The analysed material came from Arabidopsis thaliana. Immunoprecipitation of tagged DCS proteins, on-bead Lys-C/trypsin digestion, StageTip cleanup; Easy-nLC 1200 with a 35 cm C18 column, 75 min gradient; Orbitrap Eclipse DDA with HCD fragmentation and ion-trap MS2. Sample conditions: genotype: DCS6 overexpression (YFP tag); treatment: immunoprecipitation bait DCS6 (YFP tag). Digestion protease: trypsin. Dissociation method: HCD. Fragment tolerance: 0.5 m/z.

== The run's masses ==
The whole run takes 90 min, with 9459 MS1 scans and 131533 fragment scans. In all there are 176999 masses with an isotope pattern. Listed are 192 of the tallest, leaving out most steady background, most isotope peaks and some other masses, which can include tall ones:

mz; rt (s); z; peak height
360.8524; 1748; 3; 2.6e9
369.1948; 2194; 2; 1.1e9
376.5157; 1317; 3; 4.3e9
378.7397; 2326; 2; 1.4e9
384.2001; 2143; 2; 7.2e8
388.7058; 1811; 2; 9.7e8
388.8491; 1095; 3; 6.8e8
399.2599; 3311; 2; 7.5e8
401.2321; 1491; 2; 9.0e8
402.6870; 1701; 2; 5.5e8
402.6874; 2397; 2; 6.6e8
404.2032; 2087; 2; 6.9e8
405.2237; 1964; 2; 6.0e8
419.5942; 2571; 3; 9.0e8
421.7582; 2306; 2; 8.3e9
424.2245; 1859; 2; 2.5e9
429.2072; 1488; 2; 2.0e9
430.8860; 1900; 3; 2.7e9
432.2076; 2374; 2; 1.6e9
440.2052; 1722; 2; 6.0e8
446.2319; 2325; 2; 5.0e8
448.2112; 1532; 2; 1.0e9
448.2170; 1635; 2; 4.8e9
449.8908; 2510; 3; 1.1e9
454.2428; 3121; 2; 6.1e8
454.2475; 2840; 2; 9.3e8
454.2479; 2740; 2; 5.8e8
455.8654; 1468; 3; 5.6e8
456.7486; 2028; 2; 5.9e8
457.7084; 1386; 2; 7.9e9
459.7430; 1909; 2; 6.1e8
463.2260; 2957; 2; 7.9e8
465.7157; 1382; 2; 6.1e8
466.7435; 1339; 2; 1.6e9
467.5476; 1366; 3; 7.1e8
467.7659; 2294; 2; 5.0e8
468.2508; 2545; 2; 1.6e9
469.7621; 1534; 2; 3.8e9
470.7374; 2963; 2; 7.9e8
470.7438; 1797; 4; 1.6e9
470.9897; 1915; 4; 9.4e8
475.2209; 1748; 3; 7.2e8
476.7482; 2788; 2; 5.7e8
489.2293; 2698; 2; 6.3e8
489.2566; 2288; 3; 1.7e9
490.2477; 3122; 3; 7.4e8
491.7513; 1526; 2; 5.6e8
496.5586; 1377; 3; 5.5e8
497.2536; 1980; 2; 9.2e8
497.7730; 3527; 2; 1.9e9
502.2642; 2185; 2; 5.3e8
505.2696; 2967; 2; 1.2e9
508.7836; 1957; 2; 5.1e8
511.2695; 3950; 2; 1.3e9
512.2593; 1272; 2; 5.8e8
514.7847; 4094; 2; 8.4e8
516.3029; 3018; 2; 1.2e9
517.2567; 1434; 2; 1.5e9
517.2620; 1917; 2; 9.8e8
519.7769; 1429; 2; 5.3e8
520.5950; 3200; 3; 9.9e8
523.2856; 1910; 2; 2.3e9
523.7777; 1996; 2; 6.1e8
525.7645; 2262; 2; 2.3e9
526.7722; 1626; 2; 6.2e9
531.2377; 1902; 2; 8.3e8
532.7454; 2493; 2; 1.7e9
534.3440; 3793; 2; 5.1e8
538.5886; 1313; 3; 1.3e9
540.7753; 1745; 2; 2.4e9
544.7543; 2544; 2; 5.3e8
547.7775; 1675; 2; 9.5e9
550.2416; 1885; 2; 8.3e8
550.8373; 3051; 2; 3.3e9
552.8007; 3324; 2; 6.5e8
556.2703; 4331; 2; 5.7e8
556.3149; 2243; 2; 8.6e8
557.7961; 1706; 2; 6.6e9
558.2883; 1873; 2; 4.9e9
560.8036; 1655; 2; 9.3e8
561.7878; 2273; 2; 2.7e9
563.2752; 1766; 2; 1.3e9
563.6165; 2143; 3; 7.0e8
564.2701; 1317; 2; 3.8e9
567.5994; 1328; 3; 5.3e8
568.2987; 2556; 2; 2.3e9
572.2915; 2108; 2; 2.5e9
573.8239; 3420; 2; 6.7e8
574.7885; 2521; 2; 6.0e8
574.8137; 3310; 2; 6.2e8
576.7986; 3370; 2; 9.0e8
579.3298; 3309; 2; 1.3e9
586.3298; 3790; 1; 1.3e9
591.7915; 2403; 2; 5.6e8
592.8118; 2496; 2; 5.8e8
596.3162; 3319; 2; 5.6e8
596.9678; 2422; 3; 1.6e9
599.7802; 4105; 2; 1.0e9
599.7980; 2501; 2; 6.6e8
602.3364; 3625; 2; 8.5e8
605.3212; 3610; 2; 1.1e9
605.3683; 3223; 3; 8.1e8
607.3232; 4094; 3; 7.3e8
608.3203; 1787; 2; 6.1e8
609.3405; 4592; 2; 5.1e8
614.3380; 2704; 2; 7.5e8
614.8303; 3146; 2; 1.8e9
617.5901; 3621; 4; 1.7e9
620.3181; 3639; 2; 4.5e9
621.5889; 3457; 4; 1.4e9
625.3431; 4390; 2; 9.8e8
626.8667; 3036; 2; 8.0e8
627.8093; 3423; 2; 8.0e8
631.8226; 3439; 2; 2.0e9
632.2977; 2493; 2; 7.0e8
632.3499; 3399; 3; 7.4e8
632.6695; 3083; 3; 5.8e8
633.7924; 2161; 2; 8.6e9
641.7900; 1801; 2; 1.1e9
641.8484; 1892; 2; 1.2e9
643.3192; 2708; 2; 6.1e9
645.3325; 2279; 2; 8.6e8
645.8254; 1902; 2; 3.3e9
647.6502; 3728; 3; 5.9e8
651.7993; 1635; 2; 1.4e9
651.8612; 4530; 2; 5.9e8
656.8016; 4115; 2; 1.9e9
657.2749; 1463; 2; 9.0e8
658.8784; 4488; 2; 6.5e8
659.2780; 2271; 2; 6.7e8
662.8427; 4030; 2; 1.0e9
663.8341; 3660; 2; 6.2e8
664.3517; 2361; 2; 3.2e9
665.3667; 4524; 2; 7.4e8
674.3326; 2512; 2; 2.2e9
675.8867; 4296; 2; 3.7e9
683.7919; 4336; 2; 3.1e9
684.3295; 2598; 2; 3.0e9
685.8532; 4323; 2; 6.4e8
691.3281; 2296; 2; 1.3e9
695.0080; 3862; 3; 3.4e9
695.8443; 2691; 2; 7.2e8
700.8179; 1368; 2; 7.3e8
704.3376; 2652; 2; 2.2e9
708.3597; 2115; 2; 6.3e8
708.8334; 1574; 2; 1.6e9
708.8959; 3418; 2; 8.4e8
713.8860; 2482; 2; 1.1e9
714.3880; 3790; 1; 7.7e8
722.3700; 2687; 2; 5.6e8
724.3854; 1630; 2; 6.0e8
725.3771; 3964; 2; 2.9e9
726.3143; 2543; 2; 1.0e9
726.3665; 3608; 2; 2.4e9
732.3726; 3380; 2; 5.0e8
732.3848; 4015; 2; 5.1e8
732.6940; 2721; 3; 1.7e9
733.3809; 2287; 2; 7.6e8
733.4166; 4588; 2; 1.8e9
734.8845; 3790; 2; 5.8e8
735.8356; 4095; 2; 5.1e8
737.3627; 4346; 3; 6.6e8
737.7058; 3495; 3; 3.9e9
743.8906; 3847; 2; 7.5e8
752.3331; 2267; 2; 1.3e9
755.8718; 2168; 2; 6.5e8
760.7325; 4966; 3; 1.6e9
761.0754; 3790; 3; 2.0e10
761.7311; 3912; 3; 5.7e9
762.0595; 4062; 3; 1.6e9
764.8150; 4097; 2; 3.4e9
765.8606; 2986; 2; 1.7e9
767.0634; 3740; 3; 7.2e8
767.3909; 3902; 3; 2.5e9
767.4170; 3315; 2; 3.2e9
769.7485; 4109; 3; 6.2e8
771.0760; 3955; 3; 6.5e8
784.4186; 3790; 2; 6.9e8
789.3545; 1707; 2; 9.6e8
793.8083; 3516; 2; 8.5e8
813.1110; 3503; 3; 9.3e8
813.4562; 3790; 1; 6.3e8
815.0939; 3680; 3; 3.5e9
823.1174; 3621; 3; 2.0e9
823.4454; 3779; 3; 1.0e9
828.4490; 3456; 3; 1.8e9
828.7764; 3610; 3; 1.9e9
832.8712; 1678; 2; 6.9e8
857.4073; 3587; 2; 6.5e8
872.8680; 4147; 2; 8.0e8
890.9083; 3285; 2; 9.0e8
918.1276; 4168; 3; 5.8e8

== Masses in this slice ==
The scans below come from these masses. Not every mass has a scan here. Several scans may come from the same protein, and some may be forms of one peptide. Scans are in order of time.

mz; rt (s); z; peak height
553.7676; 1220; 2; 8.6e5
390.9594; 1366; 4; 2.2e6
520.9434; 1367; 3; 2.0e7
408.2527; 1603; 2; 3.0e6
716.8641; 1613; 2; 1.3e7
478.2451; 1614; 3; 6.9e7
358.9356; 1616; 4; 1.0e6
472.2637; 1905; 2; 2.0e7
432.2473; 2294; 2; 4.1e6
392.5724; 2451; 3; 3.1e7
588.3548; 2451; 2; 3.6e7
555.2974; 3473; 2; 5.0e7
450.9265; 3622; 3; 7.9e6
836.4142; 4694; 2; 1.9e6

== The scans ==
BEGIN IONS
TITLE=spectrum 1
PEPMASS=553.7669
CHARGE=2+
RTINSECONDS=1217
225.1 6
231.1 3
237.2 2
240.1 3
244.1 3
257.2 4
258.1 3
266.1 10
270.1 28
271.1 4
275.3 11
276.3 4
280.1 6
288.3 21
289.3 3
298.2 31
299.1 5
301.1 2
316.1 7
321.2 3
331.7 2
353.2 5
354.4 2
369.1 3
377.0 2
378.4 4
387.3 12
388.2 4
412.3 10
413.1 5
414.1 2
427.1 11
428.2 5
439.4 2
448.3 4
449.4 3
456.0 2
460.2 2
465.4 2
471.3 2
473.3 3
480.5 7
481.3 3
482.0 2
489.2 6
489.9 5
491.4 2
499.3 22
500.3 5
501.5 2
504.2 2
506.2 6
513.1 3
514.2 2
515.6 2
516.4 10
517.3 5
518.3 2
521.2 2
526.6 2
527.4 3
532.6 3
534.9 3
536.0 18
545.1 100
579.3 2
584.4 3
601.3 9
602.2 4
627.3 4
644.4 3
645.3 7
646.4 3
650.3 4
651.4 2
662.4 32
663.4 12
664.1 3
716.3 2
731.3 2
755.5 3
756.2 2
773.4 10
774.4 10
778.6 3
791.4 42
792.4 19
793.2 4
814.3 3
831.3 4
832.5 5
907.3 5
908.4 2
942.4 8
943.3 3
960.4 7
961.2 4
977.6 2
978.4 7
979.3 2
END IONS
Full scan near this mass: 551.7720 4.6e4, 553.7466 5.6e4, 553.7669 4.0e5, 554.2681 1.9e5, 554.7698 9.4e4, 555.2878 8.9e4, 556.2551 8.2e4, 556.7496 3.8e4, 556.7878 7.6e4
Proposed sequence: EWEYSHKK
Confidence: 98%
Next best: none close
Protein: Splicing factor Cactin (CTN, F4I2J8)
Assigned peaks: y2-H2O = 257.2 | y2 = 275.3 | a2 = 288.3 | b2-H2O = 298.2 | b2 = 316.1 | y6-H2O++ = 387.3 | y3 = 412.3 | b3-H2O = 427.1 | y4 = 499.3 | y4 isotope = 500.3 | p-H2O++ = 545.1 | y5-H2O = 644.4 | y5-NH3 = 645.3 | y5-NH3 isotope = 646.4 | y5 = 662.4 | y5 isotope = 663.4 | y6-H2O = 773.4 | y6 = 791.4 | y6 isotope = 792.4 | b6-H2O = 814.3 | b7-H2O = 942.4 | b7 = 960.4 | b7 isotope = 961.2

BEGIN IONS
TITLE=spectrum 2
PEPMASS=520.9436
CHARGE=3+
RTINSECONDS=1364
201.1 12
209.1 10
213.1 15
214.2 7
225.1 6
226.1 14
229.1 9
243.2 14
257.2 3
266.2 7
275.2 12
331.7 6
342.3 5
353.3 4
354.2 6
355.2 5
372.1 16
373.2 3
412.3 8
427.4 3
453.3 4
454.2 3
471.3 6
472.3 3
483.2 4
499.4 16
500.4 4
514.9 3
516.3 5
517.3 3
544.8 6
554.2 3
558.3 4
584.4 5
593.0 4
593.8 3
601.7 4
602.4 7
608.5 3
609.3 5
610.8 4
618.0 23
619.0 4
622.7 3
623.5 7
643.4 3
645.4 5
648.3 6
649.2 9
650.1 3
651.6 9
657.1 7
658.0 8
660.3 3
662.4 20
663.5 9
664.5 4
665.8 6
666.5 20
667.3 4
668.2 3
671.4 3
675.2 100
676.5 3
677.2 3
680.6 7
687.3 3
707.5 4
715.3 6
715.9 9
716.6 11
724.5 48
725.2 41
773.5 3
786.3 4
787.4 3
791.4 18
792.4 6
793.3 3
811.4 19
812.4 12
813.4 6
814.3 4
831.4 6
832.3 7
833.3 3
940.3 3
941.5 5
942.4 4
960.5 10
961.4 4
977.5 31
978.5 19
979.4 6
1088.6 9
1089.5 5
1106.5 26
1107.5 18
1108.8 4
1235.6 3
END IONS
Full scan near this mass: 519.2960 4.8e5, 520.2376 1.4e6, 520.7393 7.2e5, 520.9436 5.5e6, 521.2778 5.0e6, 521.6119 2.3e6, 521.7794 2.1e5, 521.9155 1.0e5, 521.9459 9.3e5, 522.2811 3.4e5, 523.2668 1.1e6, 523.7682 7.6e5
Compared with scan 1, this peptide measures about 454.29 Da heavier. Recurring here: that scan's y2, y3, y4, y5 and y6.
Proposed sequence: IVNKEWEYSHKK
Confidence: 99%
Next best: none close
Protein: Splicing factor Cactin (CTN, F4I2J8)
Assigned peaks: b2 = 213.1 | y2-H2O = 257.2 | y2 = 275.2 | y3 = 412.3 | y4 = 499.4 | y4 isotope = 500.4 | b5 = 584.4 | y9++ = 618.0 | y5-NH3 = 645.4 | y5 = 662.4 | y5 isotope = 663.5 | y10++ = 675.2 | y11++ = 724.5 | y6 = 791.4 | y6 isotope = 792.4 | y7-NH3 = 960.5 | y7-NH3 isotope = 961.4 | y7 = 977.5 | y7 isotope = 978.5 | y8-H2O = 1088.6 | y8 = 1106.5 | y8 isotope = 1107.5

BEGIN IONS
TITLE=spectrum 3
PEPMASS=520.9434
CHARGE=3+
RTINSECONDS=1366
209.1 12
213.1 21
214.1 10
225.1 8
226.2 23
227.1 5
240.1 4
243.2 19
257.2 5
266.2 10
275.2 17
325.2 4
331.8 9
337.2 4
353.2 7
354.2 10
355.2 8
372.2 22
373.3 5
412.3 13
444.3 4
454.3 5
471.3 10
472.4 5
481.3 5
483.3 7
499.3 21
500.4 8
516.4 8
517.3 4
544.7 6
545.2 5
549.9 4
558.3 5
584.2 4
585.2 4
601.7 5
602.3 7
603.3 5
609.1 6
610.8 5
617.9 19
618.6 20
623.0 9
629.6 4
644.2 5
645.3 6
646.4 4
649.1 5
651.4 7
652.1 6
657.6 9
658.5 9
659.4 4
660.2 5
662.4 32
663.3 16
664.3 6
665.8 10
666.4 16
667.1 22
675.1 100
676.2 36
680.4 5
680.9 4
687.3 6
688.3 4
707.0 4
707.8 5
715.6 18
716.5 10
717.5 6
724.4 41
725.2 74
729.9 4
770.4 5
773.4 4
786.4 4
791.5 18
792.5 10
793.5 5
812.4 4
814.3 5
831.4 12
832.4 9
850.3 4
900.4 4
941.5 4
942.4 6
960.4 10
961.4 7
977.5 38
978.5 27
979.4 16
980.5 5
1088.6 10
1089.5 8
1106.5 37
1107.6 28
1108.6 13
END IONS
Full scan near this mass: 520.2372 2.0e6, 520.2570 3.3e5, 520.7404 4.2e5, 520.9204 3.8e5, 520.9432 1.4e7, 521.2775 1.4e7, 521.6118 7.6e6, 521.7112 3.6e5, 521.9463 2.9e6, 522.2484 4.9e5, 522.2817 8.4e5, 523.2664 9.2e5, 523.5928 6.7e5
The same precursor as scan 2 and at about the same time. Recurring here: that scan's y4, y5, y6, y7, y8, y9++, y10++ and y11++.
Proposed sequence: IVNKEWEYSHKK
Confidence: 99%
Next best: none close
Protein: Splicing factor Cactin (CTN, F4I2J8)
Assigned peaks: b2 = 213.1 | y2-H2O = 257.2 | y2 = 275.2 | y5++ = 331.8 | y3 = 412.3 | y4 = 499.3 | y4 isotope = 500.4 | y9++ = 617.9 | y5-NH3 = 645.3 | y5 = 662.4 | y5 isotope = 663.3 | y10++ = 675.1 | y11++ = 724.4 | b6 = 770.4 | y6 = 791.5 | y6 isotope = 792.5 | y7-NH3 = 960.4 | y7-NH3 isotope = 961.4 | y7 = 977.5 | y7 isotope = 978.5 | y8-H2O = 1088.6 | y8-H2O isotope = 1089.5 | y8 = 1106.5 | y8 isotope = 1107.6

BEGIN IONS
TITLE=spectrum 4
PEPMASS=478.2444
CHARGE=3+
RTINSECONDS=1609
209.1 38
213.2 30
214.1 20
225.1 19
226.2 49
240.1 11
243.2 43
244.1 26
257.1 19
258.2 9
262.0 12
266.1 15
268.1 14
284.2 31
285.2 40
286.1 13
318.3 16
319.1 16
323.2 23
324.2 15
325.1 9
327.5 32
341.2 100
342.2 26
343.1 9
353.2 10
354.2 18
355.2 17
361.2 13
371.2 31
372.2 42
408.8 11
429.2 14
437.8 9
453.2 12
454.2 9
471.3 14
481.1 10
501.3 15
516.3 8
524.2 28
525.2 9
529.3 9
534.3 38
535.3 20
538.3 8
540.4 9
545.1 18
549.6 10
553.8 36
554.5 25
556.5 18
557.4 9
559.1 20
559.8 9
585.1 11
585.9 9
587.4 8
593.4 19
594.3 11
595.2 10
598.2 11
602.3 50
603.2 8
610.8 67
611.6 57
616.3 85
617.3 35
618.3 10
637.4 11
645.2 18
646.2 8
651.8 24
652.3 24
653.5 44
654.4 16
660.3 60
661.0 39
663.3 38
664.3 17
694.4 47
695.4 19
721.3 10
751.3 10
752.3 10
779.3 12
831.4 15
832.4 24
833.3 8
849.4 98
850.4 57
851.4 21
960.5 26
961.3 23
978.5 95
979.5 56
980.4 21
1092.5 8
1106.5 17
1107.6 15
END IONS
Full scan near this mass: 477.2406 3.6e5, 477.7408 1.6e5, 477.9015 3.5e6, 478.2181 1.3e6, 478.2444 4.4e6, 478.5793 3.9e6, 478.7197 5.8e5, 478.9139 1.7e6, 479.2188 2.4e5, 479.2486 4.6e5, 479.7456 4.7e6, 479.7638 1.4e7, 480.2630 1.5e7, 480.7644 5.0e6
Compared with scan 3, this peptide measures about 128.10 Da lighter. The peaks in common include scan 3's b2. Shifted by that mass: scan 3's y3 to 284.2 (y2 here), y4 to 371.2 (y3 here), y5 to 534.3 (y4 here), y6 to 663.3 (y5 here), y7 to 849.4 (y6 here).
Proposed sequence: IVNKEWEYSHK
Confidence: 99%
Next best: none close
Protein: Splicing factor Cactin (CTN, F4I2J8)
Assigned peaks: b2 = 213.2 | y2 = 284.2 | y3-NH3 = 354.2 | y3 = 371.2 | y4-H2O = 516.3 | y4 = 534.3 | y8++ = 553.8 | y9++ = 610.8 | y10++ = 660.3 | y5 = 663.3 | y5 isotope = 664.3 | y6 = 849.4 | y6 isotope = 850.4 | y7 = 978.5 | y7 isotope = 979.5 | y8 = 1106.5

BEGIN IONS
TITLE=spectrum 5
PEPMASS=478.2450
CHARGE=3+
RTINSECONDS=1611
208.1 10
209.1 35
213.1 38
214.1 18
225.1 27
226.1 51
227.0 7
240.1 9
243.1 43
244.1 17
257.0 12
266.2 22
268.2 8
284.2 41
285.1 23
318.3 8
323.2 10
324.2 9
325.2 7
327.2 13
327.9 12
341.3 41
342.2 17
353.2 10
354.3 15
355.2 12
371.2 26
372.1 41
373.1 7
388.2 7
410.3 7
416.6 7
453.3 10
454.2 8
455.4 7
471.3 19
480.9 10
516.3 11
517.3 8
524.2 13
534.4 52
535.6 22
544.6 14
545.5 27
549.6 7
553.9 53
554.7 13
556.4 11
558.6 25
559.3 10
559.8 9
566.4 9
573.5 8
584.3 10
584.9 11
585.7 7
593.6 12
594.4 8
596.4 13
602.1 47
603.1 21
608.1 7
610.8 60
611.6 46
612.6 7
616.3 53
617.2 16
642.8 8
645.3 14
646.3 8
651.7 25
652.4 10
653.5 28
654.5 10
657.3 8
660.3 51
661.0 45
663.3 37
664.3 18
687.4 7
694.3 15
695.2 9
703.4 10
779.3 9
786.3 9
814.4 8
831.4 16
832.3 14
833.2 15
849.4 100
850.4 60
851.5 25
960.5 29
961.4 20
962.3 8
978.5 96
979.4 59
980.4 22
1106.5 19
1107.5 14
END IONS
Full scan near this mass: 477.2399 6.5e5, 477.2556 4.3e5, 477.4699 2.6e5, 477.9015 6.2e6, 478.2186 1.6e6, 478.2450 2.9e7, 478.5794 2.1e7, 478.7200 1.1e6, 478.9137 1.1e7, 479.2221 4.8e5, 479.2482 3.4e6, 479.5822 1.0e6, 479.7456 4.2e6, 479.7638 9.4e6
Same precursor as scan 4 and at about the same time. Shared peaks include scan 4's y4, y5, y6, y7, y8, y8++, y9++ and y10++.
Proposed sequence: IVNKEWEYSHK
Confidence: 99%
Next best: none close
Protein: Splicing factor Cactin (CTN, F4I2J8)
Assigned peaks: b2 = 213.1 | y2-H2O = 266.2 | y2 = 284.2 | b3 = 327.2 | y3-H2O = 353.2 | y3 = 371.2 | y4-H2O = 516.3 | y4 = 534.4 | y8++ = 553.9 | b9-H2O++ or b5-H2O = 566.4 | b5 = 584.3 | y9++ = 610.8 | y10++ = 660.3 | y5 = 663.3 | y5 isotope = 664.3 | y6 = 849.4 | y6 isotope = 850.4 | y7 = 978.5 | y7 isotope = 979.4 | y8 = 1106.5 | y8 isotope = 1107.5

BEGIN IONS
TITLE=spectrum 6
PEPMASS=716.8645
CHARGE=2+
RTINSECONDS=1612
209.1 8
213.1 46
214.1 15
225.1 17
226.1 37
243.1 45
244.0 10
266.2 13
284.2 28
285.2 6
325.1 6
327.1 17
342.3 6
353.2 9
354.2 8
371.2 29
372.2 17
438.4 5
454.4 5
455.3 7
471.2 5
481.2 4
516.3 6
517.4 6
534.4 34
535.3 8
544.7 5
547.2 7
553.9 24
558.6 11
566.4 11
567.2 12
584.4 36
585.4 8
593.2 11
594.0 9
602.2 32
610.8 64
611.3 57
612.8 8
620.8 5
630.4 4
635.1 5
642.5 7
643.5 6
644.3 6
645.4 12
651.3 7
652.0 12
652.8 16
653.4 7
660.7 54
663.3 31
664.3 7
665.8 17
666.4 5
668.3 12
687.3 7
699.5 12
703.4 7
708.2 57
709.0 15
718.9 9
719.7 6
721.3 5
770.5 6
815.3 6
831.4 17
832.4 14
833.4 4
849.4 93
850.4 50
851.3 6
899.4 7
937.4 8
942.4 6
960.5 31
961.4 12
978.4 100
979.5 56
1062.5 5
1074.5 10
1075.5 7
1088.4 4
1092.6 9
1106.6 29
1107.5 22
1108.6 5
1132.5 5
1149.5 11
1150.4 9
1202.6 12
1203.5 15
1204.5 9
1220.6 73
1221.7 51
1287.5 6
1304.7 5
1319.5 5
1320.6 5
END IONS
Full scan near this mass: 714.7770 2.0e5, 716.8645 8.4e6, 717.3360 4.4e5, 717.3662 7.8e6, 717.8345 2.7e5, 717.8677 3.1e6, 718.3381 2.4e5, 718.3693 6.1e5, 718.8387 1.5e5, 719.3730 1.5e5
Same neutral mass as scan 5, in a different charge state and at about the same time. Recurring here: that scan's y4, y5, y6, y7, y8, y8++, y9++ and y10++.
Proposed sequence: IVNKEWEYSHK
Confidence: 99%
Next best: none close
Protein: Splicing factor Cactin (CTN, F4I2J8)
Assigned peaks: b2 = 213.1 | y2-H2O = 266.2 | y2 = 284.2 | b3 = 327.1 | y3-H2O = 353.2 | y3 = 371.2 | b4-NH3 = 438.4 | b4 = 455.3 | y4-H2O = 516.3 | y4 = 534.4 | y4 isotope = 535.3 | y8++ = 553.9 | b5-H2O = 566.4 | b5 = 584.4 | b5 isotope = 585.4 | y9++ = 610.8 | y5-H2O = 645.4 | y10++ = 660.7 | y5 = 663.3 | y5 isotope = 664.3 | p-H2O++ = 708.2 | b6 = 770.5 | y6-H2O = 831.4 | y6 = 849.4 | y6 isotope = 850.4 | b7 = 899.4 | y7 = 978.4 | y7 isotope = 979.5 | b8 = 1062.5 | y8 = 1106.6 | y8 isotope = 1107.5 | b9-NH3 = 1132.5 | b9 = 1149.5 | b9 isotope = 1150.4 | y9-H2O = 1202.6 | y9 = 1220.6 | y9 isotope = 1221.7

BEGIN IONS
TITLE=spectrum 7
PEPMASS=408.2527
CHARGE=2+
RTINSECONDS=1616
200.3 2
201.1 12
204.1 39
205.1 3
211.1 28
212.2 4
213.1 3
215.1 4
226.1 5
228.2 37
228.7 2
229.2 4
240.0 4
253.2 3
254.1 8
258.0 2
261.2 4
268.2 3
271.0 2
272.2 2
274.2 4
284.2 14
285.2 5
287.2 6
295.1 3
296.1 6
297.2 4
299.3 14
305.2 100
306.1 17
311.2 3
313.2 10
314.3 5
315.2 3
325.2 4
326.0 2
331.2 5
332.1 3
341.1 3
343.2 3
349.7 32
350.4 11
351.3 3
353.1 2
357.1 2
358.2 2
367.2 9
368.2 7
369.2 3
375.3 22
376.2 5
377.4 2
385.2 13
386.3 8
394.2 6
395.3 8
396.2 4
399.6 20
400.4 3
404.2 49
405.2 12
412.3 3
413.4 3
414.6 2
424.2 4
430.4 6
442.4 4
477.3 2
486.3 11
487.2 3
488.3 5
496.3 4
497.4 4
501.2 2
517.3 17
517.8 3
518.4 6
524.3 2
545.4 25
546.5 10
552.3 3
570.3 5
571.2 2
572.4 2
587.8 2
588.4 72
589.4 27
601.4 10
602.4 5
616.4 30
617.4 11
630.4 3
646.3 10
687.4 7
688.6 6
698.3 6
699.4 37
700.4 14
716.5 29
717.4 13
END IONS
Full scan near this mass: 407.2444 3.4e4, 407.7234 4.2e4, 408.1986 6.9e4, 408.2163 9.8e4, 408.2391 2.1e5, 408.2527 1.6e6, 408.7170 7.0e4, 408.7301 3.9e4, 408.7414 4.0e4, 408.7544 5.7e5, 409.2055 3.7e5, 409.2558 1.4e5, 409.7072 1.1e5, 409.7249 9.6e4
Proposed sequence: VQAIVTGK
Confidence: 99%
Next best: none close
Protein: Chlorophyll a-b binding protein 2, chloroplastic (LHCB1.1, P0CJ48) (or a close relative)
Assigned peaks: y2 = 204.1 | b2-NH3 = 211.1 | b2 = 228.2 | y3-H2O = 287.2 | b3 = 299.3 | y3 = 305.2 | b4-H2O = 394.2 | b4-NH3 = 395.3 | y4 = 404.2 | y4 isotope = 405.2 | b4 = 412.3 | y5 = 517.3 | y6-H2O = 570.3 | y6-H2O isotope = 571.2 | y6 = 588.4 | y6 isotope = 589.4 | y7-NH3 = 699.4 | y7-NH3 isotope = 700.4 | y7 = 716.5 | y7 isotope = 717.4

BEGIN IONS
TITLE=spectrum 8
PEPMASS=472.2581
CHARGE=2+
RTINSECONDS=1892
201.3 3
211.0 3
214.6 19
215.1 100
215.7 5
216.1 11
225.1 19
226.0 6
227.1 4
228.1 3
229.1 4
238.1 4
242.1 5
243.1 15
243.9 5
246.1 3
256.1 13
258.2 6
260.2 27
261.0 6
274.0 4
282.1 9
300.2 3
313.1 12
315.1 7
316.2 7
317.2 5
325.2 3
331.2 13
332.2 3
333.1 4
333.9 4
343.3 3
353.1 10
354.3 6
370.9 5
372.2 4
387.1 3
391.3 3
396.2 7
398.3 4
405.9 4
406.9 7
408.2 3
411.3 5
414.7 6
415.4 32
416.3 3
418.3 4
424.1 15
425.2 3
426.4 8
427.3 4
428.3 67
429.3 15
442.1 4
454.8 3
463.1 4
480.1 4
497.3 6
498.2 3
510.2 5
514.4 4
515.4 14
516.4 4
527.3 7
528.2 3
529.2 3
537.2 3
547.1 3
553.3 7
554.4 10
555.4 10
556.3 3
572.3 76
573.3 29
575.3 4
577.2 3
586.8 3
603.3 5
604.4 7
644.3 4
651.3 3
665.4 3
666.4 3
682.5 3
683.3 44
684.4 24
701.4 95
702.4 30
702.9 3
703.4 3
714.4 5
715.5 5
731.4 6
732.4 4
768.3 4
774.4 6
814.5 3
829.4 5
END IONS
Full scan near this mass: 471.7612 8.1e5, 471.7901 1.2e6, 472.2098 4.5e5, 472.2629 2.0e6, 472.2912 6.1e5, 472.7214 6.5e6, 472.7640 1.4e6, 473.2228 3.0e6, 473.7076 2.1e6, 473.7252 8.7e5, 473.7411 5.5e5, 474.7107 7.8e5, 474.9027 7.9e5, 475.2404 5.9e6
Proposed sequence: EIEGSPALK
Confidence: 99%
Next best: none close
Protein: Pleckstrin homology (PH) domain-containing protein (DL4605C, F4JNE2)
Assigned peaks: y4++ = 214.6 | a2 = 215.1 | b2-H2O = 225.1 | b2 = 243.1 | y2 = 260.2 | y3 = 331.2 | y4 = 428.3 | y5-H2O = 497.3 | y5 = 515.4 | y5 isotope = 516.4 | y6-H2O = 554.4 | y6 = 572.3 | y6 isotope = 573.3 | y7 = 701.4 | y7 isotope = 702.4 | y8 = 814.5

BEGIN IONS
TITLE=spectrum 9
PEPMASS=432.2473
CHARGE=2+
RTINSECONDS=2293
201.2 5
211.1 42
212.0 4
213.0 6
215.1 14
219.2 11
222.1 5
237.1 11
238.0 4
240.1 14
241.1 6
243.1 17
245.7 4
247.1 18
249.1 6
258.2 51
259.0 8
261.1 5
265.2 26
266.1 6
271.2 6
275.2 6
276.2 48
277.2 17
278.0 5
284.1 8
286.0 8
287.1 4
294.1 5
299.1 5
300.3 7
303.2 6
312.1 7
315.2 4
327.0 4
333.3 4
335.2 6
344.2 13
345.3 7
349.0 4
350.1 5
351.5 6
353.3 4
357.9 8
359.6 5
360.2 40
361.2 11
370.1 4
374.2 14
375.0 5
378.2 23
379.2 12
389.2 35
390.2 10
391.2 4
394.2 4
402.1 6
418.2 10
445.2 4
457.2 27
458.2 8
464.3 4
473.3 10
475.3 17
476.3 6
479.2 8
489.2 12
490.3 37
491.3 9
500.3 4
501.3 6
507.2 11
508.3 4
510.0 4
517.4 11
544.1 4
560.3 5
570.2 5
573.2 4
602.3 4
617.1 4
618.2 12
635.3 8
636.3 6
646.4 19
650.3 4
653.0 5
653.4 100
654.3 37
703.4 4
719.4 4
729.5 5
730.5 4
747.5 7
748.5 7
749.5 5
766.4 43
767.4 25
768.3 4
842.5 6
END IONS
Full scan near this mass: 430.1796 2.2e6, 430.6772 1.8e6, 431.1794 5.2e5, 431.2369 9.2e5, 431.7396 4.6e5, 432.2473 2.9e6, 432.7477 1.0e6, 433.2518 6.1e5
Proposed sequence: PIYTIEK
Confidence: 98%
Next best: none close
Protein: Splicing factor Cactin (CTN, F4I2J8)
Assigned peaks: b2 = 211.1 | y2-H2O = 258.2 | y2 = 276.2 | b3 = 374.2 | y3 = 389.2 | y3 isotope = 390.2 | b4-H2O = 457.2 | b4-H2O isotope = 458.2 | y4-NH3 = 473.3 | b4 = 475.3 | b4 isotope = 476.3 | y4 = 490.3 | y4 isotope = 491.3 | y5-H2O = 635.3 | y5 = 653.4 | y5 isotope = 654.3 | y6 = 766.4 | y6 isotope = 767.4

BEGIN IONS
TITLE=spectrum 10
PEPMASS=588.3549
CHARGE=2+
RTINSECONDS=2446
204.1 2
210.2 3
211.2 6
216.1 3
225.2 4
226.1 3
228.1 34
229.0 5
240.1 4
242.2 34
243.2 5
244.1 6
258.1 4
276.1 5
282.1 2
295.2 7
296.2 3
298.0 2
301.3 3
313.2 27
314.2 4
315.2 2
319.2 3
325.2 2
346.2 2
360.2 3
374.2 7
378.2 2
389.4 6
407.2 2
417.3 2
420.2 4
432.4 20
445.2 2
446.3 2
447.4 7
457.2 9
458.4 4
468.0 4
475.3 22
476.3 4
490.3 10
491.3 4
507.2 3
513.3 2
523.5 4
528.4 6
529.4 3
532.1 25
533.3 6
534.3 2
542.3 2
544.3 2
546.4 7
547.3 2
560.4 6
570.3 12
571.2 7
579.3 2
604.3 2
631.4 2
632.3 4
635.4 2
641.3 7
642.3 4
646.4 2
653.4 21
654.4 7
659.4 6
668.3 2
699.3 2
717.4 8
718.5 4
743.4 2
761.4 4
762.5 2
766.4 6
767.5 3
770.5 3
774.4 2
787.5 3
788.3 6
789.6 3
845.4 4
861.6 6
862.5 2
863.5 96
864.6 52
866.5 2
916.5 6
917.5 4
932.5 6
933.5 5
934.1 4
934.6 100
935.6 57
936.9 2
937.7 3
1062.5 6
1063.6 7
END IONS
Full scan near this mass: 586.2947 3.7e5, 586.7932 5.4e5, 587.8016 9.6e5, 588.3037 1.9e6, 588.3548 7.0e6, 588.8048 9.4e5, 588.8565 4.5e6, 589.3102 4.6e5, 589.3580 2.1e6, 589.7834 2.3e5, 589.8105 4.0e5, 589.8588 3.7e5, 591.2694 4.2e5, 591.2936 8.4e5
Against scan 9, the neutral mass is about 312.22 Da heavier. Shared peaks include that scan's y2, y3, y4, y5 and y6. Shifted by that mass: scan 9's b4 to 787.5 (b7 here).
Proposed sequence: IKAPIYTIEK
Confidence: 99%
Next best: none close
Protein: Splicing factor Cactin (CTN, F4I2J8)
Assigned peaks: b2-NH3 = 225.2 | b2 = 242.2 | y2-H2O = 258.1 | y2 = 276.1 | b3-H2O = 295.2 | b3 = 313.2 | y3 = 389.4 | y7++ = 432.4 | y4 = 490.3 | y4 isotope = 491.3 | y9++ = 532.1 | y5 = 653.4 | y5 isotope = 654.4 | y6 = 766.4 | y6 isotope = 767.5 | b7-NH3 = 770.5 | b7 = 787.5 | y7 = 863.5 | y7 isotope = 864.6 | y8-H2O = 916.5 | y8 = 934.6 | y8 isotope = 935.6 | y9 = 1062.5

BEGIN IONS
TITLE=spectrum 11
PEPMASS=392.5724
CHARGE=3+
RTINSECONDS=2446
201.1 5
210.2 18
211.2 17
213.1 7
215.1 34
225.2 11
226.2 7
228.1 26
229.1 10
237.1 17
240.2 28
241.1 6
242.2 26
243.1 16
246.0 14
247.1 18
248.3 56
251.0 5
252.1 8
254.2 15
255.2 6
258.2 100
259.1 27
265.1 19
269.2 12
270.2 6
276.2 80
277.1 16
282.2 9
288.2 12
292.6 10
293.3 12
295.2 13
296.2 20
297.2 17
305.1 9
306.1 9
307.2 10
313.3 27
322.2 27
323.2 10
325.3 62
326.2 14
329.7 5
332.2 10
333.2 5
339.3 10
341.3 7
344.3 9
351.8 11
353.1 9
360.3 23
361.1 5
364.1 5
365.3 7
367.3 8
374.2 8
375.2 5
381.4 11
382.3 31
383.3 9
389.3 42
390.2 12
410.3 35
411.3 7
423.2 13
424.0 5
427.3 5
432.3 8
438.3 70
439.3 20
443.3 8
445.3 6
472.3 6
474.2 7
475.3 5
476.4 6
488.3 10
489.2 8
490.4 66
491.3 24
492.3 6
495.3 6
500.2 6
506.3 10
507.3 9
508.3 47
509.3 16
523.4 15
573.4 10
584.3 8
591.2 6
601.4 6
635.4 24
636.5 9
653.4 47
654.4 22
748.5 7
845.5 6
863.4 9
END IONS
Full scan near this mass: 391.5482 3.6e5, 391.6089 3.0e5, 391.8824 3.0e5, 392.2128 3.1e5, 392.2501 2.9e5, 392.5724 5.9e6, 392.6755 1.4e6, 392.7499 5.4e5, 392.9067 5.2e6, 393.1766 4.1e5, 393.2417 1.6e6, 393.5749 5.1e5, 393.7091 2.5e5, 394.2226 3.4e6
Same neutral mass as scan 10, in a different charge state and at about the same time. Recurring here: scan 10's b2, b3, y2, y3, y4, y5, y7 and y7++.
Proposed sequence: IKAPIYTIEK
Confidence: 99%
Next best: none close
Protein: Splicing factor Cactin (CTN, F4I2J8)
Assigned peaks: b2-NH3 = 225.2 | b2 = 242.2 | y2-H2O = 258.2 | y2 = 276.2 | b3-H2O = 295.2 | b3-NH3 = 296.2 | b3 = 313.3 | a4 = 382.3 | y3 = 389.3 | y3 isotope = 390.2 | b4 = 410.3 | b4 isotope = 411.3 | y7++ = 432.3 | y4-H2O = 472.3 | y4 = 490.4 | y4 isotope = 491.3 | b5 = 523.4 | y5 = 653.4 | y5 isotope = 654.4 | y6-H2O = 748.5 | y7-H2O = 845.5 | y7 = 863.4

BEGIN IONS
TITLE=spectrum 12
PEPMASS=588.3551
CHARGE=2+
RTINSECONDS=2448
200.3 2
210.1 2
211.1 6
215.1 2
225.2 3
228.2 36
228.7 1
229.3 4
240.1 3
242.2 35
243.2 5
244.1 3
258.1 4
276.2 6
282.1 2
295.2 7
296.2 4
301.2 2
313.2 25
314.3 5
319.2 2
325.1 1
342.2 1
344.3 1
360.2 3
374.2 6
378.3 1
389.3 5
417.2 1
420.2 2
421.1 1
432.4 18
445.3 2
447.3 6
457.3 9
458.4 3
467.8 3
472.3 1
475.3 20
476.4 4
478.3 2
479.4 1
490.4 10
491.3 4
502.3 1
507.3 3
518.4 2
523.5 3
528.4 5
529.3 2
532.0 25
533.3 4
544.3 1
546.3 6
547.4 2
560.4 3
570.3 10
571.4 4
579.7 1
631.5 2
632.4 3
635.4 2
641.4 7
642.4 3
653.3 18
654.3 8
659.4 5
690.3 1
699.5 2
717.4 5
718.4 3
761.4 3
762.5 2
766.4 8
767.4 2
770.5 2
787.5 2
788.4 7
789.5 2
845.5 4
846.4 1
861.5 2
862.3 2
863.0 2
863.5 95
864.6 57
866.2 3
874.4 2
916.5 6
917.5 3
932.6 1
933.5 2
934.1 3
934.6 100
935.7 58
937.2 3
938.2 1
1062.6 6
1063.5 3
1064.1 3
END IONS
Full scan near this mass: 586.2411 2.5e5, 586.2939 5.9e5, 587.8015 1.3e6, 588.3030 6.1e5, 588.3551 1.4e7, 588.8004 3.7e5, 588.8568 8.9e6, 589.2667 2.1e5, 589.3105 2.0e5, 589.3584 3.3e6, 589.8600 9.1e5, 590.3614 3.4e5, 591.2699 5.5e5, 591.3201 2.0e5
The same neutral mass as scan 11, in a different charge state and at about the same time. Shared peaks include scan 11's b3, b5, y2, y3, y4, y5, y7 and y7++.
Proposed sequence: IKAPIYTIEK
Confidence: 99%
Next best: none close
Protein: Splicing factor Cactin (CTN, F4I2J8)
Assigned peaks: b2-NH3 = 225.2 | b2 = 242.2 | y2-H2O = 258.1 | y2 = 276.2 | b3-H2O = 295.2 | b3 = 313.2 | y3 = 389.3 | y7++ = 432.4 | y4 = 490.4 | y4 isotope = 491.3 | b5 = 523.5 | y9++ = 532.0 | y5-H2O = 635.4 | y5 = 653.3 | y5 isotope = 654.3 | y6 = 766.4 | y6 isotope = 767.4 | b7-NH3 = 770.5 | b7 = 787.5 | y7-H2O = 845.5 | y7 = 863.5 | y7 isotope = 864.6 | y8-H2O = 916.5 | y8 = 934.6 | y8 isotope = 935.7 | y9 = 1062.6 | y9 isotope = 1063.5

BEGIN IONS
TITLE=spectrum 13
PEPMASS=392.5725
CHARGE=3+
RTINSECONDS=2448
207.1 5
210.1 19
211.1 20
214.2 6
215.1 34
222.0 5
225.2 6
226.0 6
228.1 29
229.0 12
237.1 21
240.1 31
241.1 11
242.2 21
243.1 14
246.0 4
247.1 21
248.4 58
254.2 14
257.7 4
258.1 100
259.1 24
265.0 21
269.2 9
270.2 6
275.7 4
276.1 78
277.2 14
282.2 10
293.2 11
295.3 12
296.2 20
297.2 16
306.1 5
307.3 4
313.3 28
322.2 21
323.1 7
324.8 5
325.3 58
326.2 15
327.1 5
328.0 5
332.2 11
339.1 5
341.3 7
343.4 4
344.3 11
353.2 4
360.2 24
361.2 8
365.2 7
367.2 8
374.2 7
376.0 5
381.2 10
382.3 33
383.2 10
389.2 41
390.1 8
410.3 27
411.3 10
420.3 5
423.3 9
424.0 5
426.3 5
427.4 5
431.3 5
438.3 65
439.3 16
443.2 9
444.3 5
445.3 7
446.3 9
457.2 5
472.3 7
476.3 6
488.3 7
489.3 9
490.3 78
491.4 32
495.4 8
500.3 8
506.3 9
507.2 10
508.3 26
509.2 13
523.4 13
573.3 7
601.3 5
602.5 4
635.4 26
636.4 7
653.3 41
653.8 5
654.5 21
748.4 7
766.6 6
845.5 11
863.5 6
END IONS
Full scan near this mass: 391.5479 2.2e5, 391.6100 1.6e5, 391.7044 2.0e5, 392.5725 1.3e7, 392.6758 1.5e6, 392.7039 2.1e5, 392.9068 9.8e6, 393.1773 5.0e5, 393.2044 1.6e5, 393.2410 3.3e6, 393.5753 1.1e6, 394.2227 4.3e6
The same neutral mass as scan 12, in a different charge state and at about the same time. Shared peaks include that scan's b2, b3, y2, y3, y4, y5 and y7.
Proposed sequence: IKAPIYTIEK
Confidence: 99%
Next best: none close
Protein: Splicing factor Cactin (CTN, F4I2J8)
Assigned peaks: a2 = 214.2 | b2-NH3 = 225.2 | b2 = 242.2 | y2-H2O = 258.1 | y2 = 276.1 | b3-NH3 = 296.2 | b3 = 313.3 | y3 = 389.2 | y3 isotope = 390.1 | b4 = 410.3 | b4 isotope = 411.3 | y4 = 490.3 | y4 isotope = 491.4 | b9-H2O++ or b5-NH3 = 506.3 | y5 = 653.3 | y7 = 863.5

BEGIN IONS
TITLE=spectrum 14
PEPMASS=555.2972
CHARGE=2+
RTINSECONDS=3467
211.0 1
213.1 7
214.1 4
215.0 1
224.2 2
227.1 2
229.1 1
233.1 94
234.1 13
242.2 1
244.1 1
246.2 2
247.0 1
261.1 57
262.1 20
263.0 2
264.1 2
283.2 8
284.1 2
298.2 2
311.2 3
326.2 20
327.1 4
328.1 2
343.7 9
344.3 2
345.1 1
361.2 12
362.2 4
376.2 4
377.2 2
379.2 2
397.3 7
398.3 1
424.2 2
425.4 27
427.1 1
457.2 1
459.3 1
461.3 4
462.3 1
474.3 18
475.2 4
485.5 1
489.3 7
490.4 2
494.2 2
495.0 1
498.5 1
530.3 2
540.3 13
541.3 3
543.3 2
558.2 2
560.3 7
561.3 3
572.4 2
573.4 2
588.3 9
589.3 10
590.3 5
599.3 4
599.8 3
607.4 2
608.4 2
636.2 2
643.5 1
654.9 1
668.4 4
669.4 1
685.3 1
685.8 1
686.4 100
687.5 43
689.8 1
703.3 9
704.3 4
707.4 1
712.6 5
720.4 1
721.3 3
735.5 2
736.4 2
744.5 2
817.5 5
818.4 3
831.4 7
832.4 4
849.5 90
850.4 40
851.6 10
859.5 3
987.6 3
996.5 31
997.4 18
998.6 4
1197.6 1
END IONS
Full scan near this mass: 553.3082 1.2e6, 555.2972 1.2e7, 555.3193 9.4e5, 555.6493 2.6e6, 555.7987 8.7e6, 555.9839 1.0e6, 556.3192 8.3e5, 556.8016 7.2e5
Proposed sequence: IFYPDLVDK
Confidence: 99%
Next best: none close
Protein: Splicing factor Cactin (CTN, F4I2J8)
Assigned peaks: a2 = 233.1 | b2 = 261.1 | y6++ = 343.7 | y3 = 361.2 | y3 isotope = 362.2 | b3 = 424.2 | y7++ = 425.4 | y4 = 474.3 | y4 isotope = 475.2 | y5 = 589.3 | y5 isotope = 590.3 | a5 = 608.4 | b5 = 636.2 | y6-H2O = 668.4 | y6-H2O isotope = 669.4 | y6 = 686.4 | y6 isotope = 687.5 | a6 = 721.3 | y7 = 849.5 | y7 isotope = 850.4 | y8 = 996.5 | y8 isotope = 997.4

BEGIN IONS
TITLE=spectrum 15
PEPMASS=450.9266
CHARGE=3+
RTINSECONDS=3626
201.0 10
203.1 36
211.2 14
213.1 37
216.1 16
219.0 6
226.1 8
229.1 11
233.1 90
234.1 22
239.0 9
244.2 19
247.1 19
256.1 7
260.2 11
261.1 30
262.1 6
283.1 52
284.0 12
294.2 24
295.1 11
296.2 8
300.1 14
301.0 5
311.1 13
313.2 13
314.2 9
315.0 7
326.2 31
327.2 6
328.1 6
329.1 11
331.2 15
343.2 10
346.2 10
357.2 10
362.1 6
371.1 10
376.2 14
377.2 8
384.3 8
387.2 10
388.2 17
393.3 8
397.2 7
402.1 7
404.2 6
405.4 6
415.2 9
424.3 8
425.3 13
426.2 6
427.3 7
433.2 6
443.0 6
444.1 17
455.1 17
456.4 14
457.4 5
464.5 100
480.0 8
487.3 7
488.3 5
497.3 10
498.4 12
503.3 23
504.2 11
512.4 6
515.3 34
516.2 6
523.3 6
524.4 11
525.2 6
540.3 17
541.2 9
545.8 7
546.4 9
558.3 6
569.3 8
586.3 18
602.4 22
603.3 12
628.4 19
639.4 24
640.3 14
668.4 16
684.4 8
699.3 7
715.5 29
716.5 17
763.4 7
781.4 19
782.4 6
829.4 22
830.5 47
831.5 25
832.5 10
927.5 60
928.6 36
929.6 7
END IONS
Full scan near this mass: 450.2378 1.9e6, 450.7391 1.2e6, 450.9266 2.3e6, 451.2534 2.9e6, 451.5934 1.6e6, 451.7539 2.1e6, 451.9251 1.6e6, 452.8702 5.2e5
Against scan 14, this peptide measures about 241.18 Da heavier. Shared peaks include scan 14's b2 and b3. Moved by the same mass, divided by the ion's charge: that scan's y3 to 602.4 (y5 here), y4 to 715.5 (y6 here), y5 to 830.5 (y7 here), y6 to 927.5 (y8 here), y6++ to 464.5 (y8++ here).
Proposed sequence: IFYPDLVDKIK
Confidence: 99%
Next best: none close
Protein: Splicing factor Cactin (CTN, F4I2J8)
Assigned peaks: a2 = 233.1 | y2 = 260.2 | b2 = 261.1 | y3 = 388.2 | b3 = 424.3 | y8++ = 464.5 | y4 = 503.3 | y9++ = 545.8 | y5 = 602.4 | y6 = 715.5 | y6 isotope = 716.5 | y7 = 830.5 | y7 isotope = 831.5 | y8 = 927.5 | y8 isotope = 928.6

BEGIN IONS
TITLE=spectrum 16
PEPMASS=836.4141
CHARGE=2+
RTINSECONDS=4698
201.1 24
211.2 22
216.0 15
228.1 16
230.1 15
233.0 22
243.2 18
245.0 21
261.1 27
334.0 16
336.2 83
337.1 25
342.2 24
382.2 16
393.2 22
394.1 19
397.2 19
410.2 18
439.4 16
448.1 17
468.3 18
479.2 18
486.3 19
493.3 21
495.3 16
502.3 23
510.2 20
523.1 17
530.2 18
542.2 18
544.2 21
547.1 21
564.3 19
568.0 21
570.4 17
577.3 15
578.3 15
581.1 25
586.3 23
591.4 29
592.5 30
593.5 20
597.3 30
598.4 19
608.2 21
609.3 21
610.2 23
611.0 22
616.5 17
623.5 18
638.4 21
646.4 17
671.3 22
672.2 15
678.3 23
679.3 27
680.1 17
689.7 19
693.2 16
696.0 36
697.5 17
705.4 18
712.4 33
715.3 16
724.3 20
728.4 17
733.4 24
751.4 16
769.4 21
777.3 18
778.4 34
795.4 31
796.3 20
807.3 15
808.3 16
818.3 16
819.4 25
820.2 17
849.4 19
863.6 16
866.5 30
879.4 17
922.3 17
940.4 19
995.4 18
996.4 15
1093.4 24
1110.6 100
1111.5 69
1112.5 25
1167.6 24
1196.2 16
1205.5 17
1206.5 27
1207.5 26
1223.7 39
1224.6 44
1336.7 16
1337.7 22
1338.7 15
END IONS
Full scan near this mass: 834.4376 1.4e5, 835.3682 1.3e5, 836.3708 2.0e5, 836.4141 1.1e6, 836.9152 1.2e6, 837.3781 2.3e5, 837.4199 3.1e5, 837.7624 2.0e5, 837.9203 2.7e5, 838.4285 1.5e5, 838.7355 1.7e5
Proposed sequence: VAGNGPLGEAEDLLYPG
Confidence: 99%
Next best: none close
Protein: Chlorophyll a-b binding protein 2, chloroplastic (LHCB1.1, P0CJ48) (or a close relative)
Assigned peaks: b3 = 228.1 | y3 = 336.2 | b4 = 342.2 | b5-NH3 = 382.2 | a6 = 468.3 | b7-H2O = 591.4 | b9-NH3 = 778.4 | b9 = 795.4 | b9 isotope = 796.3 | b10-NH3 = 849.4 | b10 = 866.5 | b12 = 1110.6 | b12 isotope = 1111.5 | b13 = 1223.7 | b14 = 1336.7

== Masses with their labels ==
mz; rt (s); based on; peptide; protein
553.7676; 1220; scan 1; EWEYSHKK; CTN
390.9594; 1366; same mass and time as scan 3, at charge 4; IVNKEWEYSHKK; CTN
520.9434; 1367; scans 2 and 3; IVNKEWEYSHKK; CTN
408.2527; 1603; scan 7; VQAIVTGK; LHCB1.1 (or a close relative)
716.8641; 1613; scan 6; IVNKEWEYSHK; CTN
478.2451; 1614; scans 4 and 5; IVNKEWEYSHK; CTN
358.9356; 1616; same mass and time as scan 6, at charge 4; IVNKEWEYSHK; CTN
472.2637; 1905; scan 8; EIEGSPALK; Pleckstrin homology (PH) domain-containing protein (F4JNE2)
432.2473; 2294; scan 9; PIYTIEK; CTN
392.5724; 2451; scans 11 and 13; IKAPIYTIEK; CTN
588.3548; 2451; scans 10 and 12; IKAPIYTIEK; CTN
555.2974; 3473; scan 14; IFYPDLVDK; CTN
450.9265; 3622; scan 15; IFYPDLVDKIK; CTN
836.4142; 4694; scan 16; VAGNGPLGEAEDLLYPG; LHCB1.1 (or a close relative)

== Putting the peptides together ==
- Scans 1, 2, 3, 4, 5, 6, 9, 10, 11, 12, 13, 14 and 15: 7 peptides of Splicing factor Cactin (CTN, F4I2J8). These scans cover residues 638-656 and 681-692 of its 716 residues.
- Scans 7 and 16: 2 peptides of Chlorophyll a-b binding protein 2, chloroplastic (LHCB1.1, P0CJ48). These scans cover residues 177-193 and 231-238 of its 267 residues. Each could also come from a close relative.